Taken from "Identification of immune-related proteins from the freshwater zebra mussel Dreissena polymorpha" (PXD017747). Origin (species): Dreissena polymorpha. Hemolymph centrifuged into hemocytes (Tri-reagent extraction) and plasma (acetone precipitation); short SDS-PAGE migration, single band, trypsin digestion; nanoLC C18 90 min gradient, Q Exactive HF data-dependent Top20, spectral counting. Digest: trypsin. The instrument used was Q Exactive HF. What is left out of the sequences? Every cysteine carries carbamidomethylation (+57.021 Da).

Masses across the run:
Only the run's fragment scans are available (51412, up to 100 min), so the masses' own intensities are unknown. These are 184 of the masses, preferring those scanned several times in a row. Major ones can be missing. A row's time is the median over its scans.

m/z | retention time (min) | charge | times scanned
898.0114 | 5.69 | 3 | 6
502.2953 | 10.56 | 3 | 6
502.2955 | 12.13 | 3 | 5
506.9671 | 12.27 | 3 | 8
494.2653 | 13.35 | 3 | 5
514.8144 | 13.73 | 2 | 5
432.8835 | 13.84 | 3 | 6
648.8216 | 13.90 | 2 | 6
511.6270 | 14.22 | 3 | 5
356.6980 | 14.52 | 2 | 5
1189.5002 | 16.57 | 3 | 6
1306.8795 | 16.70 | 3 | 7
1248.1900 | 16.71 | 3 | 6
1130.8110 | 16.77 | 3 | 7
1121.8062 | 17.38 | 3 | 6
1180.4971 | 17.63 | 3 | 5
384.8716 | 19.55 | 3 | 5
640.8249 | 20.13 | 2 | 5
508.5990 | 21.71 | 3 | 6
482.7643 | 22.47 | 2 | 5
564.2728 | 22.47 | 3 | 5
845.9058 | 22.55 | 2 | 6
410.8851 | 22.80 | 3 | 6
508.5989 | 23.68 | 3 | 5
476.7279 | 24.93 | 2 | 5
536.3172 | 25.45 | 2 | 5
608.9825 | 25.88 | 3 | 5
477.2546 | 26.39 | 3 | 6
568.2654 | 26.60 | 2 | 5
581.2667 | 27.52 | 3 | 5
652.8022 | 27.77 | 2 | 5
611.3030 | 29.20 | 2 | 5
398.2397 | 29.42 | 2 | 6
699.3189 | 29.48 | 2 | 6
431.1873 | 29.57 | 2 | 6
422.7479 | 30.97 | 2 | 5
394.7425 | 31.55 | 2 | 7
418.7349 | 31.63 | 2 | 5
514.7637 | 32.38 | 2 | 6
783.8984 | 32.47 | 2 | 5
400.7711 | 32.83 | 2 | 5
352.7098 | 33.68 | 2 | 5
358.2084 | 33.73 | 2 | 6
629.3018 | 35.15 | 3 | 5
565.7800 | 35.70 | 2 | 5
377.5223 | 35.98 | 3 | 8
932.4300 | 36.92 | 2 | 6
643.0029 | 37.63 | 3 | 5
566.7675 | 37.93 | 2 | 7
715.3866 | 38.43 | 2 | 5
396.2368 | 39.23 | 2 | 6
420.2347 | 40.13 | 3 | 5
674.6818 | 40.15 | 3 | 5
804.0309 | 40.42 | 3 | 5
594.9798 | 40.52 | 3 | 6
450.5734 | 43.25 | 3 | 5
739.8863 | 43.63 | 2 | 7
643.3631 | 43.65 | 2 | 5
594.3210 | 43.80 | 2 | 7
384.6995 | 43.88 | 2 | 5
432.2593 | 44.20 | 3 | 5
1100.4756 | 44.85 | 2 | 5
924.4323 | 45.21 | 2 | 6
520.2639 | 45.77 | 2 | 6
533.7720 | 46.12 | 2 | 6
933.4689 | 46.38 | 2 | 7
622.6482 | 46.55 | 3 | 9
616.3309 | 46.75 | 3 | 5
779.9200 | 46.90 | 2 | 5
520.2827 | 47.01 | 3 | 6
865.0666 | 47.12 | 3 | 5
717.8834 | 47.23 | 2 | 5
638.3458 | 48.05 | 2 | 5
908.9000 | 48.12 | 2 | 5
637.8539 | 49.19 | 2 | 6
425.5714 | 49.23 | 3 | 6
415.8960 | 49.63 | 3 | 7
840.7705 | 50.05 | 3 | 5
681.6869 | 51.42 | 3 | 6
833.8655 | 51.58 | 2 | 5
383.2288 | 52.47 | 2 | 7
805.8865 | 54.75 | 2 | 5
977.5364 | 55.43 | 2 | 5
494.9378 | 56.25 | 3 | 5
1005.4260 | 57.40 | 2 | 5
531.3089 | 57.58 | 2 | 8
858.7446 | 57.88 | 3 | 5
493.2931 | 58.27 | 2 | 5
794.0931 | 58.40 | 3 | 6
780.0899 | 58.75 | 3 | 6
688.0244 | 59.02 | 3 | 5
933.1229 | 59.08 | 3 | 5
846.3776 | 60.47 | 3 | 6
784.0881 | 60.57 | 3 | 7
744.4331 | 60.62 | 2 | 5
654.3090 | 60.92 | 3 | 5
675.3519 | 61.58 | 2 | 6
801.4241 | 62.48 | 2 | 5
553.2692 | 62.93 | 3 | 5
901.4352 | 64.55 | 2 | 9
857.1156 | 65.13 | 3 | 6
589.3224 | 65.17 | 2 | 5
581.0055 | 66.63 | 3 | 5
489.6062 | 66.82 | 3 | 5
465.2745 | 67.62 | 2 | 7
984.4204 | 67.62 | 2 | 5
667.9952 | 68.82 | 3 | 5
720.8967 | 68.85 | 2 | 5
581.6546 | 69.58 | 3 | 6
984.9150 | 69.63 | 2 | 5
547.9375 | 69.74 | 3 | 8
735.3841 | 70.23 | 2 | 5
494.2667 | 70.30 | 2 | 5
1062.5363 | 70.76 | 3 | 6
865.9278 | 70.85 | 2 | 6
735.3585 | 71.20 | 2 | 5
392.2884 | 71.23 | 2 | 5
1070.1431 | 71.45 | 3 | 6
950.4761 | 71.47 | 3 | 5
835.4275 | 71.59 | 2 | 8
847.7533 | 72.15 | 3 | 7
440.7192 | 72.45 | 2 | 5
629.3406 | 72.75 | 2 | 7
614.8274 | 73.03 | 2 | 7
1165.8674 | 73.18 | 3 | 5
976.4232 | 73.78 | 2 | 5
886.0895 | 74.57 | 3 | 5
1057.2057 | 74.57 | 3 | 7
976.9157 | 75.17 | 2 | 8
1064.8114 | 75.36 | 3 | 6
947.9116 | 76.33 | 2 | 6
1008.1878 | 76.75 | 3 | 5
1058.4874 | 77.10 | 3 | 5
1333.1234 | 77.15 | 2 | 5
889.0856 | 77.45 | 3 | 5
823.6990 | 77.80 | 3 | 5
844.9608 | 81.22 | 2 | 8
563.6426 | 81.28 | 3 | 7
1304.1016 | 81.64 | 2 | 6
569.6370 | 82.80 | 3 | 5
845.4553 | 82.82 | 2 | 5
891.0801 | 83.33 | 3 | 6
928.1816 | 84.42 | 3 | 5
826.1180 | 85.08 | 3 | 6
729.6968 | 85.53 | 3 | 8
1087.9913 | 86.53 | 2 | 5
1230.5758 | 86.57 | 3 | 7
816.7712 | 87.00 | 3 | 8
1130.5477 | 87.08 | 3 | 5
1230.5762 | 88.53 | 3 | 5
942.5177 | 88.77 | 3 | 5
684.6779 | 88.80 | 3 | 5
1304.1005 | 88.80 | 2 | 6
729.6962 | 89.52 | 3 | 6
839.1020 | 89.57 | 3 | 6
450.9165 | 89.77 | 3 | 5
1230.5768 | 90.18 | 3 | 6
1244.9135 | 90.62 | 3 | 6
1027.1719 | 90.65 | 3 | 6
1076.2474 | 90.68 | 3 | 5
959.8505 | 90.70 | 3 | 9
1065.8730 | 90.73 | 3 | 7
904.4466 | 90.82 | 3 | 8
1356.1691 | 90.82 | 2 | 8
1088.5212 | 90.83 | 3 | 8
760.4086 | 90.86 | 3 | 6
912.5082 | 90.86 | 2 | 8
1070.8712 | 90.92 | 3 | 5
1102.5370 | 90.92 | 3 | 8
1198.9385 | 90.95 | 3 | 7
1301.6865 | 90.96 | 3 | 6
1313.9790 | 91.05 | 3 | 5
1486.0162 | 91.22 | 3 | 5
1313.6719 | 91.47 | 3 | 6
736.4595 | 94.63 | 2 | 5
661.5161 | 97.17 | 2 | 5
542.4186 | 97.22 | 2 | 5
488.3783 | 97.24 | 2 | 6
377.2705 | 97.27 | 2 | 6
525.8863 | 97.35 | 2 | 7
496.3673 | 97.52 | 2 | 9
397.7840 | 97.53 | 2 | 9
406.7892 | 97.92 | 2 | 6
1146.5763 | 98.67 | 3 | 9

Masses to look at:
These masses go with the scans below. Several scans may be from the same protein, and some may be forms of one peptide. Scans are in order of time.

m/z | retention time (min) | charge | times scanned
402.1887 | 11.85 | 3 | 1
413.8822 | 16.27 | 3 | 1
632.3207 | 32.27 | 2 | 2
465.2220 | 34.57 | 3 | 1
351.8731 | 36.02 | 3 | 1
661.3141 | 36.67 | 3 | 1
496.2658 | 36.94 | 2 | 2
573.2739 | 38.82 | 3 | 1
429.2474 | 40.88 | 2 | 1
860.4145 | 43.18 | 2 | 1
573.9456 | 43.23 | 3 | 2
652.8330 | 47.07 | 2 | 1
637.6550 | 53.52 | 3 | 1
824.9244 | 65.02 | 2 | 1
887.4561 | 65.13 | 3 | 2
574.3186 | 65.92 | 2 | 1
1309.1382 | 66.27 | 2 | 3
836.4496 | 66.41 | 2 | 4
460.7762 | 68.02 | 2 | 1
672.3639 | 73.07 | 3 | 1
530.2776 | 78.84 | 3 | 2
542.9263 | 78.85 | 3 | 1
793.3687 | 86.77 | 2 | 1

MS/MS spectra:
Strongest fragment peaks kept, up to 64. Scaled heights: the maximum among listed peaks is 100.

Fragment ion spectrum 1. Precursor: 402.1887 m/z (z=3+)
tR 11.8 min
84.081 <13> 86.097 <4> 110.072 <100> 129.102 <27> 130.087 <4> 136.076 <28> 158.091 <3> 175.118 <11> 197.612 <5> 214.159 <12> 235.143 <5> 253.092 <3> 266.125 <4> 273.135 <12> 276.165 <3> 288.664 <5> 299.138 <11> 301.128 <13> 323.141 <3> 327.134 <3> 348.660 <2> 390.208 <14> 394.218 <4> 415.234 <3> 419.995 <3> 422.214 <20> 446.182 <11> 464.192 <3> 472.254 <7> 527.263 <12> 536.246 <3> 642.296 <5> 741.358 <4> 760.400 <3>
Sequences that fit:
#1 HYYVDHNTR	99%
Source protein: E3 ubiquitin-protein ligase (DPMN_175951, A0A9D4E927)
Ions assigned: y1 +R at 175.118, y2 +T at 276.165, y3 +N at 390.208, y4 +H at 527.263, y5 +D at 642.296, y6 +V at 741.358, b2 +HY at 301.128, b3 +Y at 464.192, y1-NH3 at 158.091, b3-H2O at 446.182, a2 at 273.135, int. DH at 253.092, int. YY-CO at 299.138, int. YY at 327.134, Imm-H at 110.072, Imm-Y at 136.076

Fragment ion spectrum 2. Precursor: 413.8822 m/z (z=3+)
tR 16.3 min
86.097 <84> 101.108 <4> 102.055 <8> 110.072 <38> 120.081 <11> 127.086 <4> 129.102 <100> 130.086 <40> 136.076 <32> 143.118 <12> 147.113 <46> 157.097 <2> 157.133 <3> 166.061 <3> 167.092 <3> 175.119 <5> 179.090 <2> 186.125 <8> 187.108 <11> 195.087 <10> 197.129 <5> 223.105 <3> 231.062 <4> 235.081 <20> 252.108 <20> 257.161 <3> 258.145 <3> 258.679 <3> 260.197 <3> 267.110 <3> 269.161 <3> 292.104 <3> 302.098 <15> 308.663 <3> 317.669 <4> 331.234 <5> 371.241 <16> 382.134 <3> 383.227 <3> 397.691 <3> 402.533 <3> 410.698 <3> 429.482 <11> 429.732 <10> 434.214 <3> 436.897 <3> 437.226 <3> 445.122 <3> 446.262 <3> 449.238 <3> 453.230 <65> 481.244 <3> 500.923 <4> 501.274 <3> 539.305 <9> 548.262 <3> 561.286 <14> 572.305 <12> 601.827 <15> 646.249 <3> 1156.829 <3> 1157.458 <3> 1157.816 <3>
Sequences that fit:
#1 NHGKEIDDAIK	99%
Source protein: Annexin (DPMN_055249, A0A9D4HQH4)
Ions assigned: y1 +K at 147.113, y2 +I at 260.197, y3 +A at 331.234, y4 +D at 446.262, y5 +D at 561.286, b2 +NH at 252.108, b4 +GK at 437.226, b7++ +EID at 397.691, y1-H2O at 129.102, y1-NH3 at 130.086, b2-NH3 at 235.081, b3-NH3 at 292.104, b5-H2O at 548.262, int. DDA at 302.098, Imm-L/I at 86.097, Imm-K at 101.108, Imm-E at 102.055, Imm-H at 110.072

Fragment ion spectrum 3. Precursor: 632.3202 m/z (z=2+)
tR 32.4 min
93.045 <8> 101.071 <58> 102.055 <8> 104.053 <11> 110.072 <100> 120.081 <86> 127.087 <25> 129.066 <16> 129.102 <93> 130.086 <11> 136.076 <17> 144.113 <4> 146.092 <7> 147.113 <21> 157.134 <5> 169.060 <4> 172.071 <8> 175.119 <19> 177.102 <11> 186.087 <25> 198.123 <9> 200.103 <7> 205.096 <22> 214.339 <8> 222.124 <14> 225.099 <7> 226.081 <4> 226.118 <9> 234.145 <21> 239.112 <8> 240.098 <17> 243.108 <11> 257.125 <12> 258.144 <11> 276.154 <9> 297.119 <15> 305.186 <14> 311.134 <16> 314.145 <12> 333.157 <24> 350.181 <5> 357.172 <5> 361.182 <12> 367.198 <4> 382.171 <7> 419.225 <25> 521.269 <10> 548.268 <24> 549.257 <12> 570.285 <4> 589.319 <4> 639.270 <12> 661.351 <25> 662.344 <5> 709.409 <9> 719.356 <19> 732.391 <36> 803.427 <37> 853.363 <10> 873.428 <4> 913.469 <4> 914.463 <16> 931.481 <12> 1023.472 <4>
Sequences that fit:
#1 FGQQAALENASK	99%
Source protein: FYN-binding protein (DPMN_083797, A0A9D3YDM2)
Ions assigned: y1 +K at 147.113, y2 +S at 234.145, y3 +A at 305.186, y4 +N at 419.225, y5 +E at 548.268, y6 +L at 661.351, y7 +A at 732.391, y8 +A at 803.427, y9 +Q at 931.481, b2 +FG at 205.096, b3 +Q at 333.157, y1-H2O at 129.102, y1-NH3 at 130.086, y9-H2O at 913.469, y9-NH3 at 914.463, y10-H2O++ at 521.269, a2 at 177.102, int. GQQ at 314.145, Imm-Q at 101.071, Imm-E at 102.055, Imm-F at 120.081

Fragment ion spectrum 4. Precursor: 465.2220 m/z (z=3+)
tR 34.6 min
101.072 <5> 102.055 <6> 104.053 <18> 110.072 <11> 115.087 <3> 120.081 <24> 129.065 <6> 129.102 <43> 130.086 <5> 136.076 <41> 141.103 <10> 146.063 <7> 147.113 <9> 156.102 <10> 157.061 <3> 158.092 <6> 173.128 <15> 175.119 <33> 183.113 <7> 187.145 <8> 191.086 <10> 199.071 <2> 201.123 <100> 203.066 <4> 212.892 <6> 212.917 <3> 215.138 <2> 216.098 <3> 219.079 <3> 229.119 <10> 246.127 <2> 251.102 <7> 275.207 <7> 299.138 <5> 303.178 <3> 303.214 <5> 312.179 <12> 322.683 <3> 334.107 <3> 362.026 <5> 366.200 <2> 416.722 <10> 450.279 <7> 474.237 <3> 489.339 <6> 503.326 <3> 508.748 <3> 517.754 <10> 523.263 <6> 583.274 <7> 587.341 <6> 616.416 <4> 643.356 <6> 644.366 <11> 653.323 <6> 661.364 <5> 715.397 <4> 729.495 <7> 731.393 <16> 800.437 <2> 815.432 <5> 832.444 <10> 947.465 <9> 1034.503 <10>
Sequences that fit:
#1 DIMSDTSGHFKR	99%
Source protein: Annexin (DPMN_055249, A0A9D4HQH4)
Ions assigned: y1 +R at 175.119, y2 +K at 303.214, y3 +F at 450.279, y4 +H at 587.341, y5 +G at 644.366, y5++ at 322.683, y6 +S at 731.393, y6++ at 366.200, y7 +T at 832.444, y7++ at 416.722, y8 +D at 947.465, y8++ at 474.237, y9 +S at 1034.503, y9++ at 517.754, y10++ +M at 583.274, b2 +DI at 229.119, y1-NH3 at 158.092, y9-H2O++ at 508.748, a2 at 201.123, int. MS-CO at 191.086, int. SD at 203.066, int. MS at 219.079, int. MSD at 334.107, Imm-M at 104.053, Imm-H at 110.072, Imm-F at 120.081

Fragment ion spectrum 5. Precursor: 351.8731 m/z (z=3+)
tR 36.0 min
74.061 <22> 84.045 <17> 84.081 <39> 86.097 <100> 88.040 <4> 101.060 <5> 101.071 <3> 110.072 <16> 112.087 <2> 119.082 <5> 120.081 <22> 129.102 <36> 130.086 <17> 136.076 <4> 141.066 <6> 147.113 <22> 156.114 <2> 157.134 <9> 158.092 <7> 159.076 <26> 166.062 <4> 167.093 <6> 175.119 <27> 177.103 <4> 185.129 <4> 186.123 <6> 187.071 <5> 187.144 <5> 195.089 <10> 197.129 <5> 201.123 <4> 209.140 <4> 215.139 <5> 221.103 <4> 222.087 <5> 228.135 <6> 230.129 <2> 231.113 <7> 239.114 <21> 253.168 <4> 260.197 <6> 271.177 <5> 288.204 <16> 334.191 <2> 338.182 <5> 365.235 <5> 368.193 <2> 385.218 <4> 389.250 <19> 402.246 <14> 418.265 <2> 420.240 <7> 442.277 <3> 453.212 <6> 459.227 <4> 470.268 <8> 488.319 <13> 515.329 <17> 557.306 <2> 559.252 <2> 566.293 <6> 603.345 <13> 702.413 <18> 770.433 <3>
Sequences that fit:
#1 LTHVDVTLR	99%
Source protein: FYN-binding protein (DPMN_083797, A0A9D3YDM2)
Ions assigned: y1 +R at 175.119, y2 +L at 288.204, y3 +T at 389.250, y4 +V at 488.319, y5 +D at 603.345, y6 +V at 702.413, y7++ +H at 420.240, b2 +LT at 215.139, b5 +HVD at 566.293, y1-NH3 at 158.092, y2-NH3 at 271.177, y3-H2O++ at 186.123, b2-H2O at 197.129, b3-H2O at 334.191, a2 at 187.144, int. THV at 338.182, int. THVD at 453.212, Imm-T at 74.061, Imm-L/I at 86.097, Imm-D at 88.040, Imm-H at 110.072, Imm-R-NH3 at 112.087

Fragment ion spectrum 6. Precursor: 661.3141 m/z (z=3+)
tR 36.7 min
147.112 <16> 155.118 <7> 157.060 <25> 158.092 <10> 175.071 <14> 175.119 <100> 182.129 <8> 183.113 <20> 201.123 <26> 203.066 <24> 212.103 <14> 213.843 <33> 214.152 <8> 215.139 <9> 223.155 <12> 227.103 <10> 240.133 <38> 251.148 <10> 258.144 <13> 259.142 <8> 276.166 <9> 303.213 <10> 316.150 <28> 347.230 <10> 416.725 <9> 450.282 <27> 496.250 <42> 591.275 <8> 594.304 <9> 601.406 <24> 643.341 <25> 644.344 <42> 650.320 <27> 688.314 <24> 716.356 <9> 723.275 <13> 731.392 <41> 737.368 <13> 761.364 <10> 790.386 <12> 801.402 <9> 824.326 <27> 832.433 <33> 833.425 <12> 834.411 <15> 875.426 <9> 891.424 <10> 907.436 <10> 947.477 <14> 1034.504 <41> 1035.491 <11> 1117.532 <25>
Compared with scan 4, this peptide measures about 588.28 Da heavier. Shared peaks include scan 4's y1, y2, y3, y6, y7, y7++, y8 and y9.
Sequences that fit:
#1 SDIEKDIM[+15.9949]SDTSGHFKR	99%
Source protein: Annexin (DPMN_055249, A0A9D4HQH4)
Ions assigned: y1 +R at 175.119, y2 +K at 303.213, y3 +F at 450.282, y6 +SGH at 731.392, y7 +T at 832.433, y7++ at 416.725, y8 +D at 947.477, y9 +S at 1034.504, y10++ +M[+15.9949] at 591.275, b2 +SD at 203.066, b3 +I at 316.150, b6 +EKD at 688.314, b7 +I at 801.402, y1-NH3 at 158.092, y10-CH4SO at 1117.532, a2 at 175.071

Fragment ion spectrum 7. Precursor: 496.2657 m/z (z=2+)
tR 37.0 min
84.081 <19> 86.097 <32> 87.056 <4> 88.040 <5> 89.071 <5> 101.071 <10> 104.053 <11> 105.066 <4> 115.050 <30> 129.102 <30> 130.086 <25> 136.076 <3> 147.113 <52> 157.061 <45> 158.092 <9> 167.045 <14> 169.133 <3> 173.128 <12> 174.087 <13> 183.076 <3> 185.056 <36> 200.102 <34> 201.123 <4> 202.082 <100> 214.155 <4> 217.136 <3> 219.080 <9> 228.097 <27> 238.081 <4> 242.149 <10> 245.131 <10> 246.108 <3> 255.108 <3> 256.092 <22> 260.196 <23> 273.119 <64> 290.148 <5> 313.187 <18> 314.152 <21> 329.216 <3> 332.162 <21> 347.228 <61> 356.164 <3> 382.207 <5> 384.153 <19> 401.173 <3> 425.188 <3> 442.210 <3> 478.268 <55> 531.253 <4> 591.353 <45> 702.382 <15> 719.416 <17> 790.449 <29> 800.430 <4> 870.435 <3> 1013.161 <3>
Sequences that fit:
#1 SNAQIMSIK	99%
Source protein: Annexin (DPMN_055249, A0A9D4HQH4)
Ions assigned: y1 +K at 147.113, y2 +I at 260.196, y3 +S at 347.228, y4 +M at 478.268, y5 +I at 591.353, y6 +Q at 719.416, y7 +A at 790.449, b2 +SN at 202.082, b3 +A at 273.119, b4 +Q at 401.173, y1-H2O at 129.102, y1-NH3 at 130.086, y3-H2O at 329.216, y6-NH3 at 702.382, b2-NH3 at 185.056, b3-H2O at 255.108, b3-NH3 at 256.092, b4-NH3 at 384.153, a2 at 174.087, int. SI-CO at 173.128, int. AQ at 200.102, int. SI at 201.123, int. QI-CO at 214.155, int. IM-CO at 217.136, int. MS at 219.080, int. QI at 242.149, int. IM at 245.131, int. AQI at 313.187, int. IMS-H2O at 314.152, int. IMS at 332.162, Imm-K-NH3 at 84.081, Imm-L/I at 86.097, Imm-N at 87.056, Imm-Q at 101.071, Imm-M at 104.053

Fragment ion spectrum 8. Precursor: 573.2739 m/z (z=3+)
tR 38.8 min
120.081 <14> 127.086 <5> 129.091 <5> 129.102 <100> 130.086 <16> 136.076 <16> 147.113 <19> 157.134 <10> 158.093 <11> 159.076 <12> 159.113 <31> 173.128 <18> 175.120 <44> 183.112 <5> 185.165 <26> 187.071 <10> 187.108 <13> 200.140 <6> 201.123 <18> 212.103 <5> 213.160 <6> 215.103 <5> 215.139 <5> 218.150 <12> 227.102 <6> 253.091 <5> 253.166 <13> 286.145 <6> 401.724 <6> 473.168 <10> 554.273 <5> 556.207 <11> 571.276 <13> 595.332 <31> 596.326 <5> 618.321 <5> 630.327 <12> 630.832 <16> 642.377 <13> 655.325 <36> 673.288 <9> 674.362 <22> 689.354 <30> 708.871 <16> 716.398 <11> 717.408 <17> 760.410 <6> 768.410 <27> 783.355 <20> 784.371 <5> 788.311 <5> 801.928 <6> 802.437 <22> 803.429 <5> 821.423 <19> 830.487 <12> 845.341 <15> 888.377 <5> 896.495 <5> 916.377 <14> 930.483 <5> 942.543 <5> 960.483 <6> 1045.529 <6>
Sequences that fit:
#1 M[+15.9949]ED[-18.0106]VTVDGALADREAK	35%
#2 M[+15.9949]E[-18.0106]DVTVDGALADREAK	35%
#3 M[+15.9949]EDVT[-18.0106]VDGALADREAK	15%
The peaks do not settle the modification site.
Source protein: Annexin (DPMN_055249, A0A9D4HQH4)
Ions assigned under the best match: y1 +K at 147.113, y2 +A at 218.150, y5 +DRE at 618.321, y6 +A at 689.354, y7 +L at 802.437, y7++ at 401.724, y9 +GA at 930.483, y10 +D at 1045.529, b4 at 473.168, b6 +TV at 673.288, b7 +D at 788.311, b8 +G at 845.341, b9 +A at 916.377, y1-H2O at 129.102, y1-NH3 at 130.086, y2-H2O at 200.140, y2-NH3 at 201.123, b5-H2O at 556.207, a9 at 888.377

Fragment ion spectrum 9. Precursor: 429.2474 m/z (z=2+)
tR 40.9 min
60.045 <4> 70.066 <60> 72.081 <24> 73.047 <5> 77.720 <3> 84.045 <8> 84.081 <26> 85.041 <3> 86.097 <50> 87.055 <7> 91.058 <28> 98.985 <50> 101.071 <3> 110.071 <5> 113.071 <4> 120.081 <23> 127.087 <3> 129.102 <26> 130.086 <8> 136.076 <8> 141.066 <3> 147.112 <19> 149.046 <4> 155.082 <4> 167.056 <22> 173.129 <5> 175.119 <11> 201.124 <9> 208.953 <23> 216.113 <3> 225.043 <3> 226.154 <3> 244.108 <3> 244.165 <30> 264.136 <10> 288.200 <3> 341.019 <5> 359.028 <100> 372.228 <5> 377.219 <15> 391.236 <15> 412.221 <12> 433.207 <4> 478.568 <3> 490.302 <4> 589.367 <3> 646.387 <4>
Sequences that fit:
#1 NPGVVFPK	99%
Source protein: FYN-binding protein (DPMN_083797, A0A9D3YDM2)
Ions assigned: y1 +K at 147.112, y2 +P at 244.165, y3 +F at 391.236, y4 +V at 490.302, y5 +V at 589.367, y6 +G at 646.387, y7++ +P at 372.228, y1-H2O at 129.102, y1-NH3 at 130.086, y2-H2O at 226.154, a1 at 87.055, Imm-P at 70.066, Imm-V at 72.081, Imm-K-NH3 at 84.081, Imm-F at 120.081

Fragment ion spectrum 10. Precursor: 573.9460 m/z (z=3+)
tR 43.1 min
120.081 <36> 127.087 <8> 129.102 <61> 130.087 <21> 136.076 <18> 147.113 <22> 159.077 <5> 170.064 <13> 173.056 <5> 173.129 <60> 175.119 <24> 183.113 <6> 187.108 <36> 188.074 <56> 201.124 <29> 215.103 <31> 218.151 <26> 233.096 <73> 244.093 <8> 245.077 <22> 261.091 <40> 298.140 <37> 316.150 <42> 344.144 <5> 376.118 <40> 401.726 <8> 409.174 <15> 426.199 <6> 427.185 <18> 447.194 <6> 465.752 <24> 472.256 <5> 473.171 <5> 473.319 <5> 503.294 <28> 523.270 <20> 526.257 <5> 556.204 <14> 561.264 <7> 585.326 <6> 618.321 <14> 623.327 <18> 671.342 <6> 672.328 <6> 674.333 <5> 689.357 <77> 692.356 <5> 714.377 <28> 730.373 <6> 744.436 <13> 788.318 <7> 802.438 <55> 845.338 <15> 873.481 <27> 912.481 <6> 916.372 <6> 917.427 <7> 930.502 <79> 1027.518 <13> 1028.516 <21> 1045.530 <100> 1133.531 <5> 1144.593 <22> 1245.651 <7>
Sequences that fit:
#1 MEDVTVDGALADREAK	99%
Source protein: Annexin (DPMN_055249, A0A9D4HQH4)
Ions assigned: y1 +K at 147.113, y2 +A at 218.151, y4 +RE at 503.294, y5 +D at 618.321, y6 +A at 689.357, y7 +L at 802.438, y7++ at 401.726, y8 +A at 873.481, y9 +G at 930.502, y9++ at 465.752, y10 +D at 1045.530, y10++ at 523.270, y11 +V at 1144.593, y12 +T at 1245.651, y12++ at 623.327, y14++ +DV at 730.373, b2 +ME at 261.091, b3 +D at 376.118, y1-H2O at 129.102, y1-NH3 at 130.087, y2-NH3 at 201.124, y6-H2O at 671.342, y6-NH3 at 672.328, y10-H2O at 1027.518, a2 at 233.096, int. DG at 173.056, int. DV-CO at 187.108, int. DV at 215.103, int. DGA at 244.093, int. ED at 245.077, int. DVT-H2O at 298.140, int. DVT at 316.150, int. EDV at 344.144

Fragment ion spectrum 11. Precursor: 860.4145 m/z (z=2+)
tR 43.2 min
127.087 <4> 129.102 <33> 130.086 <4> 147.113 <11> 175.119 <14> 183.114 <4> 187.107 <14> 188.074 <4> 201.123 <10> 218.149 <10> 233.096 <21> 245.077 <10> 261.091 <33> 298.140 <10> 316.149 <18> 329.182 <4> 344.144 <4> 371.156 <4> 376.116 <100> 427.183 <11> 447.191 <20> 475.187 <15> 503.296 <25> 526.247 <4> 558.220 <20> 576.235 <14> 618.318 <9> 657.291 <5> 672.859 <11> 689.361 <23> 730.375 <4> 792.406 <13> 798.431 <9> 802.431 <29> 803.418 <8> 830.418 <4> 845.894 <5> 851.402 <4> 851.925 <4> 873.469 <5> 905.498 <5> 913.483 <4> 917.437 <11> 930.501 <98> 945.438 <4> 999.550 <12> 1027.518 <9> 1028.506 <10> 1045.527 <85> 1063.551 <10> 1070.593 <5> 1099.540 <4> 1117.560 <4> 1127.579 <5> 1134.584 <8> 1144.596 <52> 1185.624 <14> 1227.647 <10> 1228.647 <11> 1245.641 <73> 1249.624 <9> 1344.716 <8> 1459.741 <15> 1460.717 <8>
Same neutral mass as scan 10, at another charge and at about the same time. The peaks in common include scan 10's y6, y7, y8, y9, y10, y11, y12 and y14++.
Sequences that fit:
#1 MEDVTVDGALADREAK	99%
Source protein: Annexin (DPMN_055249, A0A9D4HQH4)
Ions assigned: y1 +K at 147.113, y2 +A at 218.149, y4 +RE at 503.296, y5 +D at 618.318, y6 +A at 689.361, y7 +L at 802.431, y8 +A at 873.469, y9 +G at 930.501, y10 +D at 1045.527, y11 +V at 1144.596, y12 +T at 1245.641, y13 +V at 1344.716, y13++ at 672.859, y14 +D at 1459.741, y14++ at 730.375, b2 +ME at 261.091, b3 +D at 376.116, b4 +V at 475.187, b5 +T at 576.235, y1-H2O at 129.102, y1-NH3 at 130.086, y2-NH3 at 201.123, y3-H2O at 329.182, y9-NH3 at 913.483, y10-H2O at 1027.518, y10-NH3 at 1028.506, y11-NH3 at 1127.579, y12-H2O at 1227.647, b5-H2O at 558.220, b6-H2O at 657.291, a2 at 233.096, a4 at 447.191, prec-H2O++ at 851.402, int. ED at 245.077, int. DVT-H2O at 298.140, int. DVT at 316.149, int. EDV at 344.144, y12-H2O isotope at 1228.647

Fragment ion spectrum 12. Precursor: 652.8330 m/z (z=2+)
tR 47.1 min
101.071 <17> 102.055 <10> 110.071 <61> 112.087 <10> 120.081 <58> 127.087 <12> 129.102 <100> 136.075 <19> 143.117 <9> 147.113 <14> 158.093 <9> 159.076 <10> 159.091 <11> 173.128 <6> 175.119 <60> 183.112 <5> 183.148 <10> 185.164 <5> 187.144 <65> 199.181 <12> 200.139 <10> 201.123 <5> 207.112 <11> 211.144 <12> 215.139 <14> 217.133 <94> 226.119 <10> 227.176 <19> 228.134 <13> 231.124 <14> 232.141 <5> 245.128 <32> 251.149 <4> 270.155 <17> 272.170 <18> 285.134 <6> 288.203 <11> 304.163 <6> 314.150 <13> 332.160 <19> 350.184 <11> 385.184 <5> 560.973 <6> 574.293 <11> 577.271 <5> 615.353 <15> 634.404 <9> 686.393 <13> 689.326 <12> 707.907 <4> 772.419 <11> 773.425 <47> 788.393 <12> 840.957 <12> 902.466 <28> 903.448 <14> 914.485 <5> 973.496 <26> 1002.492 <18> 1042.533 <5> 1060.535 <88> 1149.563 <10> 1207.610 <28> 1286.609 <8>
Sequences that fit:
#1 PFSAESAAQQLR	99%
Source protein: Annexin (DPMN_055249, A0A9D4HQH4)
Ions assigned: y1 +R at 175.119, y2 +L at 288.203, y5 +AQQ at 615.353, y6 +A at 686.393, y7 +S at 773.425, y8 +E at 902.466, y9 +A at 973.496, y10 +S at 1060.535, y11 +F at 1207.610, b2 +PF at 245.128, b3 +S at 332.160, y1-NH3 at 158.093, y10-H2O at 1042.533, b3-H2O at 314.150, b4-H2O at 385.184, a2 at 217.133, a3 at 304.163, int. SA at 159.076, Imm-Q at 101.071, Imm-E at 102.055, Imm-R-NH3 at 112.087, Imm-F at 120.081

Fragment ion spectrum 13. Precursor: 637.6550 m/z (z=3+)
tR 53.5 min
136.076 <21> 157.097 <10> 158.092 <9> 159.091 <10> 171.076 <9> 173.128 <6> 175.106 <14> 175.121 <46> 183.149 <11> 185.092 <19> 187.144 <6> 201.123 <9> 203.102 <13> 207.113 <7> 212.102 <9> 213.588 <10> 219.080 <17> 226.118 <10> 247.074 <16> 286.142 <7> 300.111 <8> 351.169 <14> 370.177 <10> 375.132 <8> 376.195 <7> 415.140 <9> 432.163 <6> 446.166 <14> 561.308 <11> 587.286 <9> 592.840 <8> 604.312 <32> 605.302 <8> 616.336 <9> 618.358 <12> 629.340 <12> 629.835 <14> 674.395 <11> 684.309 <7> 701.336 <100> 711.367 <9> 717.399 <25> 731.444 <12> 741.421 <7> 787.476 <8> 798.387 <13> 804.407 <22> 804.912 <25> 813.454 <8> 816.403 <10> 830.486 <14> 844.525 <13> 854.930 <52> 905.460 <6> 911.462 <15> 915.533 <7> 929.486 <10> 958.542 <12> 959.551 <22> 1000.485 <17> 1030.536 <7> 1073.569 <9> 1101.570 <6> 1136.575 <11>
Sequences that fit:
#1 TTTWERPQPLPGGWER	99%
Source protein: E3 ubiquitin-protein ligase (DPMN_175951, A0A9D4E927)
Ions assigned: y1 +R at 175.121, y6 at 701.336, y6++ at 351.169, y8 +PL at 911.462, y10 +PQ at 1136.575, y14++ at 854.930, y15++ +T at 905.460, b2 +TT at 203.102, b8 at 1000.485, b13++ at 711.367, b14++ +W at 804.407, y1-NH3 at 158.092, y6-NH3 at 684.309, b2-H2O at 185.092, b3-H2O at 286.142, a2 at 175.106, int. PGG at 212.102, int. PQ at 226.118, Imm-W at 159.091, b14++ isotope at 804.912

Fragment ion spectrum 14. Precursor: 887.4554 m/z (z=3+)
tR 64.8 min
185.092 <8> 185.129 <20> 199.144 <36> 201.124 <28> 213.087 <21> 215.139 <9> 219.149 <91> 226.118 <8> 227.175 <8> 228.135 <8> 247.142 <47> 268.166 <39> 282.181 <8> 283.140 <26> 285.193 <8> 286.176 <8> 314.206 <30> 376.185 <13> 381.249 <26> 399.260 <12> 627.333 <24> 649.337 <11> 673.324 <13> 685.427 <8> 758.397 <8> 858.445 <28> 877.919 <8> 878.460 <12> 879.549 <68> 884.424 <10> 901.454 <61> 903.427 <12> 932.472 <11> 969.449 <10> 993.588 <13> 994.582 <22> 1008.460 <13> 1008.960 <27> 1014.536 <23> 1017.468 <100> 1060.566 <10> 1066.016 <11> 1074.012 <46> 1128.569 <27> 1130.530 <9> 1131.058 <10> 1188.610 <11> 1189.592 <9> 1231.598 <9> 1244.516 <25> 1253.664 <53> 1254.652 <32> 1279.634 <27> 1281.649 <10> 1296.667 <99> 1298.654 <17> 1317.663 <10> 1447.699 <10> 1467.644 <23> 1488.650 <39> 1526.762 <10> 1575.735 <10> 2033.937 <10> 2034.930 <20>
Sequences that fit:
#1 VVSLILPMTEEEEQKEEEELKR selected as M+2	99%
Source protein: FYN-binding protein (DPMN_083797, A0A9D3YDM2)
Ions assigned: y7 at 932.472, y8 +K at 1060.566, y9 +Q at 1188.610, y10 +E at 1317.663, y12 +EE at 1575.735, y14++ +TE at 903.427, y16 +PM at 2033.937, y16++ at 1017.468, y17++ +L at 1074.012, b2 +VV at 199.144, b3 +S at 286.176, b4 +L at 399.260, y16-H2O++ at 1008.460, y16-NH3++ at 1008.960, b3-H2O at 268.166, b4-H2O at 381.249, int. SLI at 314.206, y16 isotope at 2034.930

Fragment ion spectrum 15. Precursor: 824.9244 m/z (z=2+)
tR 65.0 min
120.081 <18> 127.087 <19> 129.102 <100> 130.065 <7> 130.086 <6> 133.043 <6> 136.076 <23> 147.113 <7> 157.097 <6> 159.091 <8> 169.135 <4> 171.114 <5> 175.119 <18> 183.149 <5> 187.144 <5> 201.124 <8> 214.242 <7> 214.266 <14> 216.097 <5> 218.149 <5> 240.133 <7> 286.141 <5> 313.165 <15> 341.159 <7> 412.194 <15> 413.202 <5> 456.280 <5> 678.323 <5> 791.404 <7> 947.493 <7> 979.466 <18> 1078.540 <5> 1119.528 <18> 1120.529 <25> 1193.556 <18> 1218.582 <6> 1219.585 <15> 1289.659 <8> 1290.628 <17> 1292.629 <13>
Sequences that fit:
#1 DLKVDVGMLSNCVAK	99%
Source protein: FYN-binding protein (DPMN_083797, A0A9D3YDM2)
Ions assigned: y1 +K at 147.113, y2 +A at 218.149, y6 at 678.323, y7 +L at 791.404, y9 +GM at 979.466, y10 +V at 1078.540, y11 +D at 1193.556, y12 +V at 1292.629, b4 at 456.280, y1-H2O at 129.102, y1-NH3 at 130.086, a2 at 201.124, Imm-C(cam) at 133.043

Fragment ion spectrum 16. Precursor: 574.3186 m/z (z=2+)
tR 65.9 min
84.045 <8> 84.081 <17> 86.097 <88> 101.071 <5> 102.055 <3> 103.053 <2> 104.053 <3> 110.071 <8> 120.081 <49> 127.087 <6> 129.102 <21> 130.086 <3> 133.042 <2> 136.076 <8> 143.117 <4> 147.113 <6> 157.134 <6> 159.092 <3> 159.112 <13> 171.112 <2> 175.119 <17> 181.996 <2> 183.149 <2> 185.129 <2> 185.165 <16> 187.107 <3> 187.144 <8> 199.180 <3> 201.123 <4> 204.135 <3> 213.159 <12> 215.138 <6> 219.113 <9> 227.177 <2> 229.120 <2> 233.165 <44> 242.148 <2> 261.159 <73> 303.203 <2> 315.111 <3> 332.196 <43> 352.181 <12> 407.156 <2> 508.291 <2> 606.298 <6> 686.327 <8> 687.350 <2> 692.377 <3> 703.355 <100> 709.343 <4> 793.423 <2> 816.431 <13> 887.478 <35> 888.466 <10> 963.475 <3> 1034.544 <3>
Sequences that fit:
#1 LFALPGCTIR	99%
Source protein: Double-strand-break repair protein rad21 homolog (DPMN_182960, A0A9D4DFV6)
Ions assigned: y1 +R at 175.119, y5 at 606.298, y6 +P at 703.355, y6++ at 352.181, y7 +L at 816.431, y8 +A at 887.478, y9 +F at 1034.544, b2 +LF at 261.159, b3 +A at 332.196, y6-NH3 at 686.327, a2 at 233.165, int. AL-CO at 157.134, int. AL at 185.129, int. TI-CO at 187.144, int. TI at 215.138, int. FA at 219.113, int. PGC at 315.111, Imm-L/I at 86.097, Imm-F at 120.081, Imm-C(cam) at 133.042

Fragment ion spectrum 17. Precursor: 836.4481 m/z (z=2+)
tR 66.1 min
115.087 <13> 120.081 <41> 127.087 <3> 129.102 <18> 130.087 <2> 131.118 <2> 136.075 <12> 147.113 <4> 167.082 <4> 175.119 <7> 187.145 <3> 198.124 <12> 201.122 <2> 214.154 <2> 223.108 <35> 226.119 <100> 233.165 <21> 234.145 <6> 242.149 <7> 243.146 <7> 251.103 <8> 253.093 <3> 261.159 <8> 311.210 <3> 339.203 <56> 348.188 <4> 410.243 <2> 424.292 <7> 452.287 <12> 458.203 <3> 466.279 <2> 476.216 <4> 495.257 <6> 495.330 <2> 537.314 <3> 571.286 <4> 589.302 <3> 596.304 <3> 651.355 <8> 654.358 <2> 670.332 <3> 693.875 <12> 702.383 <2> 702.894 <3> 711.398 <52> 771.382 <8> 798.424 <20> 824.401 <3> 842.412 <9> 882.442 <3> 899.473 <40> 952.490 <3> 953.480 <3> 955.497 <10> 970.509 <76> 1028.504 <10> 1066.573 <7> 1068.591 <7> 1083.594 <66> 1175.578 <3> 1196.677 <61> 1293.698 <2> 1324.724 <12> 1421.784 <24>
Sequences that fit:
#1 SYPQLLATFNAYRK	99%
Source protein: Annexin (DPMN_055249, A0A9D4HQH4)
Ions assigned: y1 +K at 147.113, y3 +YR at 466.279, y4 +A at 537.314, y5 +N at 651.355, y6 +F at 798.424, y7 +T at 899.473, y8 +A at 970.509, y9 +L at 1083.594, y10 +L at 1196.677, y11 +Q at 1324.724, y12 +P at 1421.784, y12++ at 711.398, b2 +SY at 251.103, b4 +PQ at 476.216, b5 +L at 589.302, b6 +L at 702.383, y1-H2O at 129.102, y1-NH3 at 130.087, y7-NH3 at 882.442, y8-H2O at 952.490, y8-NH3 at 953.480, y9-NH3 at 1066.573, y11-NH3++ at 654.358, b4-H2O at 458.203, b5-H2O at 571.286, a2 at 223.108, int. PQ-CO at 198.124, int. QL-CO at 214.154, int. PQ at 226.119, int. QL at 242.149, int. PQL at 339.203, int. PQLL at 452.287, Imm-F at 120.081, Imm-Y at 136.075

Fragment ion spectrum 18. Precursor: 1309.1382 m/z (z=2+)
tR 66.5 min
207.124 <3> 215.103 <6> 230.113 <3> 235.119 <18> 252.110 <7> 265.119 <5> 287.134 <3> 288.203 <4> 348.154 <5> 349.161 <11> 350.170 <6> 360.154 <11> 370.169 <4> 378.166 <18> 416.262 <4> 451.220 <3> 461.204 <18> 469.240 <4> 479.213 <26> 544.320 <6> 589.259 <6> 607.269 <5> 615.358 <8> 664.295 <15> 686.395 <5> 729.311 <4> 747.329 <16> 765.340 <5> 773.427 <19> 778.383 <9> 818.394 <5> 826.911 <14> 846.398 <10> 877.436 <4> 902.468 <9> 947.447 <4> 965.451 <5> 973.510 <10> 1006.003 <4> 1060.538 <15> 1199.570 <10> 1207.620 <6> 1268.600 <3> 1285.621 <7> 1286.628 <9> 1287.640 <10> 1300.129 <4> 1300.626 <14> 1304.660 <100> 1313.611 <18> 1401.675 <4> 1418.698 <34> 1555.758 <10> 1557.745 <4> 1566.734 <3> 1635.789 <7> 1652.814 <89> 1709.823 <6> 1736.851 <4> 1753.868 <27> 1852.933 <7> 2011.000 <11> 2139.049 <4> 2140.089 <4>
Compared with scan 12, the neutral mass is about 1312.61 Da heavier. The peaks in common include that scan's y2, y5, y6, y7, y8, y9 and y10. Shifted by that mass: that scan's b2 to 1557.745 (b14 here).
Sequences that fit:
#1 [+42.0106]-ATYTQGTVTPHNPFSAESAAQQLR	99%
Source protein: Annexin (DPMN_055249, A0A9D4HQH4)
Ions assigned: y2 +LR at 288.203, y3 +Q at 416.262, y4 +Q at 544.320, y5 +A at 615.358, y6 +A at 686.395, y7 +S at 773.427, y8 +E at 902.468, y9 +A at 973.510, y10 +S at 1060.538, y12 +PF at 1304.660, y13 +N at 1418.698, y14 +H at 1555.758, y14++ at 778.383, y15 +P at 1652.814, y15++ at 826.911, y16 +T at 1753.868, y16++ at 877.436, y17 +V at 1852.933, y19 +GT at 2011.000, y19++ at 1006.003, y20 +Q at 2139.049, b2 +[+42.0106]-AT at 215.103, b3 +Y at 378.166, b4 +T at 479.213, b5 +Q at 607.269, b6 +G at 664.295, b7 +T at 765.340, b9 +VT at 965.451, b11 +PH at 1199.570, b12 +N at 1313.611, b14 +PF at 1557.745, y12-NH3 at 1287.640, y13-NH3 at 1401.675, y15-NH3 at 1635.789, y15-NH3++ at 818.394, b3-H2O at 360.154, b4-H2O at 461.204, b5-H2O at 589.259, b7-H2O at 747.329, b8-H2O at 846.398, b9-H2O at 947.447, a3 at 350.170, a4 at 451.220, a12 at 1285.621, prec-H2O++ at 1300.129, prec-NH3++ at 1300.626, int. PH-CO at 207.124, int. TQ at 230.113, int. PH at 235.119, int. HN at 252.110, int. TY at 265.119, int. TQG at 287.134, int. PHN at 349.161, a12 isotope at 1286.628

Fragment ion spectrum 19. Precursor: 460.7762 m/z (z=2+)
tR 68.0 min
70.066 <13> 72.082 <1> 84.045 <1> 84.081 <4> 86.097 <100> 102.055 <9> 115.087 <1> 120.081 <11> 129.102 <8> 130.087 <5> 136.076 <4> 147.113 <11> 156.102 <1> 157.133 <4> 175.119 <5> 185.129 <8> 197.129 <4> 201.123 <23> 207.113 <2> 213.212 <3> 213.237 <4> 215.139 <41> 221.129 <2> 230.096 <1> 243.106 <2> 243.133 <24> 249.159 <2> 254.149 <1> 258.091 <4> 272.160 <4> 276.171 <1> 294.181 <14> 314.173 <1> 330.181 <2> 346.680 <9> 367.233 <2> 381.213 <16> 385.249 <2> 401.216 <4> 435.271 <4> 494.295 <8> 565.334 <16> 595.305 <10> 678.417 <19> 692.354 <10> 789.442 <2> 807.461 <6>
Sequences that fit:
#1 LEIALSFK	99%
Source protein: Annexin (DPMN_055249, A0A9D4HQH4)
Ions assigned: y1 +K at 147.113, y2 +F at 294.181, y3 +S at 381.213, y4 +L at 494.295, y5 +A at 565.334, y6 +I at 678.417, y7 +E at 807.461, b2 +LE at 243.133, y1-H2O at 129.102, y1-NH3 at 130.087, y2-H2O at 276.171, y7-H2O at 789.442, a2 at 215.139, int. IA-CO at 157.133, int. IA at 185.129, int. LS at 201.123, int. ALS-H2O at 254.149, int. ALS at 272.160, int. EIA at 314.173, Imm-E-H2O at 84.045, Imm-K-NH3 at 84.081, Imm-L/I at 86.097, Imm-E at 102.055, Imm-F at 120.081

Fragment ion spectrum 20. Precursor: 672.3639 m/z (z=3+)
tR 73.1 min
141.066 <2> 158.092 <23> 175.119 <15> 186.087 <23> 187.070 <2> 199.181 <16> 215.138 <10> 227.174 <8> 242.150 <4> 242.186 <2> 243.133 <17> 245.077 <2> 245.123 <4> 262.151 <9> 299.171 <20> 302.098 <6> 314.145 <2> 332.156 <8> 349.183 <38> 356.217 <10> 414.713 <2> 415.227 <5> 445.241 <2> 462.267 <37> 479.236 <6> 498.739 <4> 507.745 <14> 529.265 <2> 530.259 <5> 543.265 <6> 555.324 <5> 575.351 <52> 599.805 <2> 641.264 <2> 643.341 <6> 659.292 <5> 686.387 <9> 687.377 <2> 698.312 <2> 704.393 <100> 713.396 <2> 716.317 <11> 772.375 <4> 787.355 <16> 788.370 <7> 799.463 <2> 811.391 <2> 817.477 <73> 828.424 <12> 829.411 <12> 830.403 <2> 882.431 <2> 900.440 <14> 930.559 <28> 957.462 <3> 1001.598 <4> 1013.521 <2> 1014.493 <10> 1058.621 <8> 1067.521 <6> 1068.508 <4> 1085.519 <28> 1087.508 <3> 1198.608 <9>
Sequences that fit:
#1 NAIKGAGTDEGALIEILSSR	99%
Source protein: Annexin (DPMN_055249, A0A9D4HQH4)
Ions assigned: y1 +R at 175.119, y2 +S at 262.151, y3 +S at 349.183, y4 +L at 462.267, y5 +I at 575.351, y6 +E at 704.393, y7 +I at 817.477, y8 +L at 930.559, y9 +A at 1001.598, y10 +G at 1058.621, b2 +NA at 186.087, b3 +I at 299.171, b6 +KGA at 555.324, b8 +GT at 713.396, b9 +D at 828.424, b9++ at 414.713, b10 +E at 957.462, b10++ at 479.236, b11 +G at 1014.493, b11++ at 507.745, b12 +A at 1085.519, b12++ at 543.265, b13 +L at 1198.608, b13++ at 599.805, y2-NH3 at 245.123, y3-NH3 at 332.156, y4-NH3 at 445.241, y6-H2O at 686.387, y7-H2O at 799.463, y12-NH3++ at 643.341, b9-NH3 at 811.391, b11-H2O++ at 498.739, b12-H2O at 1067.521, a2 at 158.092, int. EG at 187.070, int. LI-CO at 199.181, int. IE-CO at 215.138, int. LI at 227.174, int. GAL at 242.150, int. IK at 242.186, int. IE at 243.133, int. DE at 245.077, int. DEG at 302.098, int. LIE at 356.217

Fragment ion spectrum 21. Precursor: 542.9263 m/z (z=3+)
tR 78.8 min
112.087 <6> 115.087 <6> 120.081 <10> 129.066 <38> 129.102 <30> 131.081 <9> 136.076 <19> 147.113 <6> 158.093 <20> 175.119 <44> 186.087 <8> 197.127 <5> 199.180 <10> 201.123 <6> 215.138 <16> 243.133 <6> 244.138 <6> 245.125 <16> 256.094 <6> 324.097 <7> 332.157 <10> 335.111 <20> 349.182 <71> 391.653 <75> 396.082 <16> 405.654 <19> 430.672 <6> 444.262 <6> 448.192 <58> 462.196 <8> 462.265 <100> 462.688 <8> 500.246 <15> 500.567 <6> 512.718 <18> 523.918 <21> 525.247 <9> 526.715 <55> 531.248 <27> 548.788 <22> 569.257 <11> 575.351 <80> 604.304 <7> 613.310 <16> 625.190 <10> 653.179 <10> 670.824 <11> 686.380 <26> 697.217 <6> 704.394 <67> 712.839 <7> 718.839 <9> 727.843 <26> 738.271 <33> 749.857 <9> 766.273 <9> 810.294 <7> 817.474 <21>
Relative to scan 20, the neutral mass is about 388.31 Da lighter. Shared peaks include that scan's y1, y3, y4, y5, y6 and y7. Moved by the same mass: scan 20's b12 to 697.217 (b8 here), b13 to 810.294 (b9 here).
Sequences that fit:
#1 GAGTDEGALIEILSSR and a calcium ion in place of two protons (+37.947 Da), position not fixed by the fragments	90%
Source protein: Annexin (DPMN_055249, A0A9D4HQH4)
Ions assigned: y1 +R at 175.119, y3 +SS at 349.182, y4 +L at 462.265, y5 +I at 575.351, y6 +E at 704.394, y7 +I at 817.474, y11++ at 613.310, y12++ +D at 670.824, y14++ +GT at 749.857, y15+++ +A at 523.918, b2 +GA at 129.066, b3 +G at 186.087, b8 at 697.217, b9 +L at 810.294, y2-H2O at 244.138, y2-NH3 at 245.125, y3-NH3 at 332.157, y4-H2O at 444.262, y6-H2O at 686.380, y11-H2O++ at 604.304, y13-NH3++ at 712.839, a3 at 158.093, int. LS at 201.123, int. IE-CO at 215.138, int. IE at 243.133, Imm-R-NH3 at 112.087

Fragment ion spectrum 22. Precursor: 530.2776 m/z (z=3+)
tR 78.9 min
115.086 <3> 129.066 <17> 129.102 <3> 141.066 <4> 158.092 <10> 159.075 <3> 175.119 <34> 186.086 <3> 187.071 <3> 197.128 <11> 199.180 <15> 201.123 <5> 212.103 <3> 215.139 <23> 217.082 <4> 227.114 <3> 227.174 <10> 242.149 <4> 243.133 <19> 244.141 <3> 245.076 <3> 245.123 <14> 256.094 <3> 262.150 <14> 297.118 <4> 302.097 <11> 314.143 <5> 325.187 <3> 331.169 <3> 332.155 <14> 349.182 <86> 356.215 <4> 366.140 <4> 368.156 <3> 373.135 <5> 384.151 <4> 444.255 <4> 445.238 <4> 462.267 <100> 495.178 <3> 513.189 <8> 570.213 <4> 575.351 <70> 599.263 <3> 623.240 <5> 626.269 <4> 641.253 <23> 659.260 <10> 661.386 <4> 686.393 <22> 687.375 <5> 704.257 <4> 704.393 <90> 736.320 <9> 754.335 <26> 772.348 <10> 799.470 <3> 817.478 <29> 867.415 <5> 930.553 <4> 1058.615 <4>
Against scan 21, this peptide measures about 37.95 Da lighter. The peaks in common include that scan's b2, b3, y1, y3, y4, y5, y6 and y7. Moved by the same mass: that scan's b8 to 659.260, b9 to 772.348.
Sequences that fit:
#1 GAGTDEGALIEILSSR	99%
Source protein: Annexin (DPMN_055249, A0A9D4HQH4)
Ions assigned: y1 +R at 175.119, y2 +S at 262.150, y3 +S at 349.182, y4 +L at 462.267, y5 +I at 575.351, y6 +E at 704.393, y7 +I at 817.478, y8 +L at 930.553, y10 +GA at 1058.615, b2 +GA at 129.066, b3 +G at 186.086, b8 at 659.260, b9 +L at 772.348, y2-H2O at 244.141, y2-NH3 at 245.123, y3-H2O at 331.169, y3-NH3 at 332.155, y4-H2O at 444.255, y4-NH3 at 445.238, y6-NH3 at 687.375, y7-H2O at 799.470, b5-H2O at 384.151, b6-H2O at 513.189, b7-H2O at 570.213, b8-H2O at 641.253, b9-H2O at 754.335, b10-H2O at 867.415, a3 at 158.092, int. GT-H2O at 141.066, int. GT at 159.075, int. EG at 187.071, int. LI-CO at 199.180, int. LS at 201.123, int. IE-CO at 215.139, int. TD at 217.082, int. LI at 227.174, int. GAL at 242.149, int. IE at 243.133, int. DE at 245.076, int. DEG at 302.097, int. LIE at 356.215, int. DEGA at 373.135

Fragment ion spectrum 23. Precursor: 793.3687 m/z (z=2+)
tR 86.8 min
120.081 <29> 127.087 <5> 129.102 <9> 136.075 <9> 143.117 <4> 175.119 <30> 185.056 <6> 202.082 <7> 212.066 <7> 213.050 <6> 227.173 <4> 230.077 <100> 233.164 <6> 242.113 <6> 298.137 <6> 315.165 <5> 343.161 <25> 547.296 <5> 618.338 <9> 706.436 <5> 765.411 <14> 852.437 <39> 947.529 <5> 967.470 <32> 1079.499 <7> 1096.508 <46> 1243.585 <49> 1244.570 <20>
Sequences that fit:
#1 DNLFEDSFAQIMR	99%
Source protein: E3 ubiquitin-protein ligase (DPMN_175951, A0A9D4E927)
Ions assigned: y1 +R at 175.119, y4 +QIM at 547.296, y5 +A at 618.338, y6 +F at 765.411, y7 +S at 852.437, y8 +D at 967.470, y9 +E at 1096.508, y10 +F at 1243.585, b2 +DN at 230.077, b3 +L at 343.161, b2-H2O at 212.066, b2-NH3 at 213.050, a2 at 202.082, a3 at 315.165, Imm-F at 120.081

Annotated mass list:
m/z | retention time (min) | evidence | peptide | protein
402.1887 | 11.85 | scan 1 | HYYVDHNTR | E3 ubiquitin-protein ligase (A0A9D4E927)
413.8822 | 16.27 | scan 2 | NHGKEIDDAIK | Annexin (A0A9D4HQH4)
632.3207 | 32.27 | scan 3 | FGQQAALENASK | FYN-binding protein (A0A9D3YDM2)
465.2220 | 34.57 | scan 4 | DIMSDTSGHFKR | Annexin (A0A9D4HQH4)
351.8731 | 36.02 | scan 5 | LTHVDVTLR | FYN-binding protein (A0A9D3YDM2)
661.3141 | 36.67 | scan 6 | SDIEKDIM[+15.9949]SDTSGHFKR | Annexin (A0A9D4HQH4)
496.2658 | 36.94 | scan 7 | SNAQIMSIK | Annexin (A0A9D4HQH4)
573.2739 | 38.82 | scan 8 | M[+15.9949]ED[-18.0106]VTVDGALADREAK (site uncertain) | Annexin (A0A9D4HQH4)
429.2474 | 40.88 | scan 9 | NPGVVFPK | FYN-binding protein (A0A9D3YDM2)
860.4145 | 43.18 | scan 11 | MEDVTVDGALADREAK | Annexin (A0A9D4HQH4)
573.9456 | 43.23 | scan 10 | MEDVTVDGALADREAK | Annexin (A0A9D4HQH4)
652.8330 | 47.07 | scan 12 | PFSAESAAQQLR | Annexin (A0A9D4HQH4)
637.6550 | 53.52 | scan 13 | TTTWERPQPLPGGWER | E3 ubiquitin-protein ligase (A0A9D4E927)
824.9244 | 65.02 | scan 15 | DLKVDVGMLSNCVAK | FYN-binding protein (A0A9D3YDM2)
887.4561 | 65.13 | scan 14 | VVSLILPMTEEEEQKEEEELKR selected as M+2 | FYN-binding protein (A0A9D3YDM2)
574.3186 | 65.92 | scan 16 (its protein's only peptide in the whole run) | LFALPGCTIR | Double-strand-break repair protein rad21 homolog (A0A9D4DFV6) (rests on one peptide)
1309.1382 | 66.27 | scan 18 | [+42.0106]-ATYTQGTVTPHNPFSAESAAQQLR | Annexin (A0A9D4HQH4)
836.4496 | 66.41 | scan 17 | SYPQLLATFNAYRK | Annexin (A0A9D4HQH4)
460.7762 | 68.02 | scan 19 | LEIALSFK | Annexin (A0A9D4HQH4)
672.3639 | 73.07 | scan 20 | NAIKGAGTDEGALIEILSSR | Annexin (A0A9D4HQH4)
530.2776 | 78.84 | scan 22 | GAGTDEGALIEILSSR | Annexin (A0A9D4HQH4)
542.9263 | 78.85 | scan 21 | GAGTDEGALIEILSSR and a calcium ion in place of two protons (+37.947 Da), position not fixed by the fragments | Annexin (A0A9D4HQH4)
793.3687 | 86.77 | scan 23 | DNLFEDSFAQIMR | E3 ubiquitin-protein ligase (A0A9D4E927)

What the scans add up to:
- Scans 1, 13 and 23: 3 peptides of E3 ubiquitin-protein ligase (DPMN_175951, A0A9D4E927). These scans cover residues 253-277 and 470-482 of its 818 residues.
- Scans 2, 4, 6, 7, 8, 10, 11, 12, 17, 18, 19, 20, 21 and 22: 11 peptides of Annexin (DPMN_055249, A0A9D4HQH4). These scans cover residues 2-25, 51-58, 98-126, 135-151, 162-177 and 202-226 of its 319 residues.
- Scans 3, 5, 9, 14 and 15: 5 peptides of FYN-binding protein (DPMN_083797, A0A9D3YDM2). These scans cover residues 64-71, 193-204, 253-261, 355-376 and 501-515 of its 621 residues.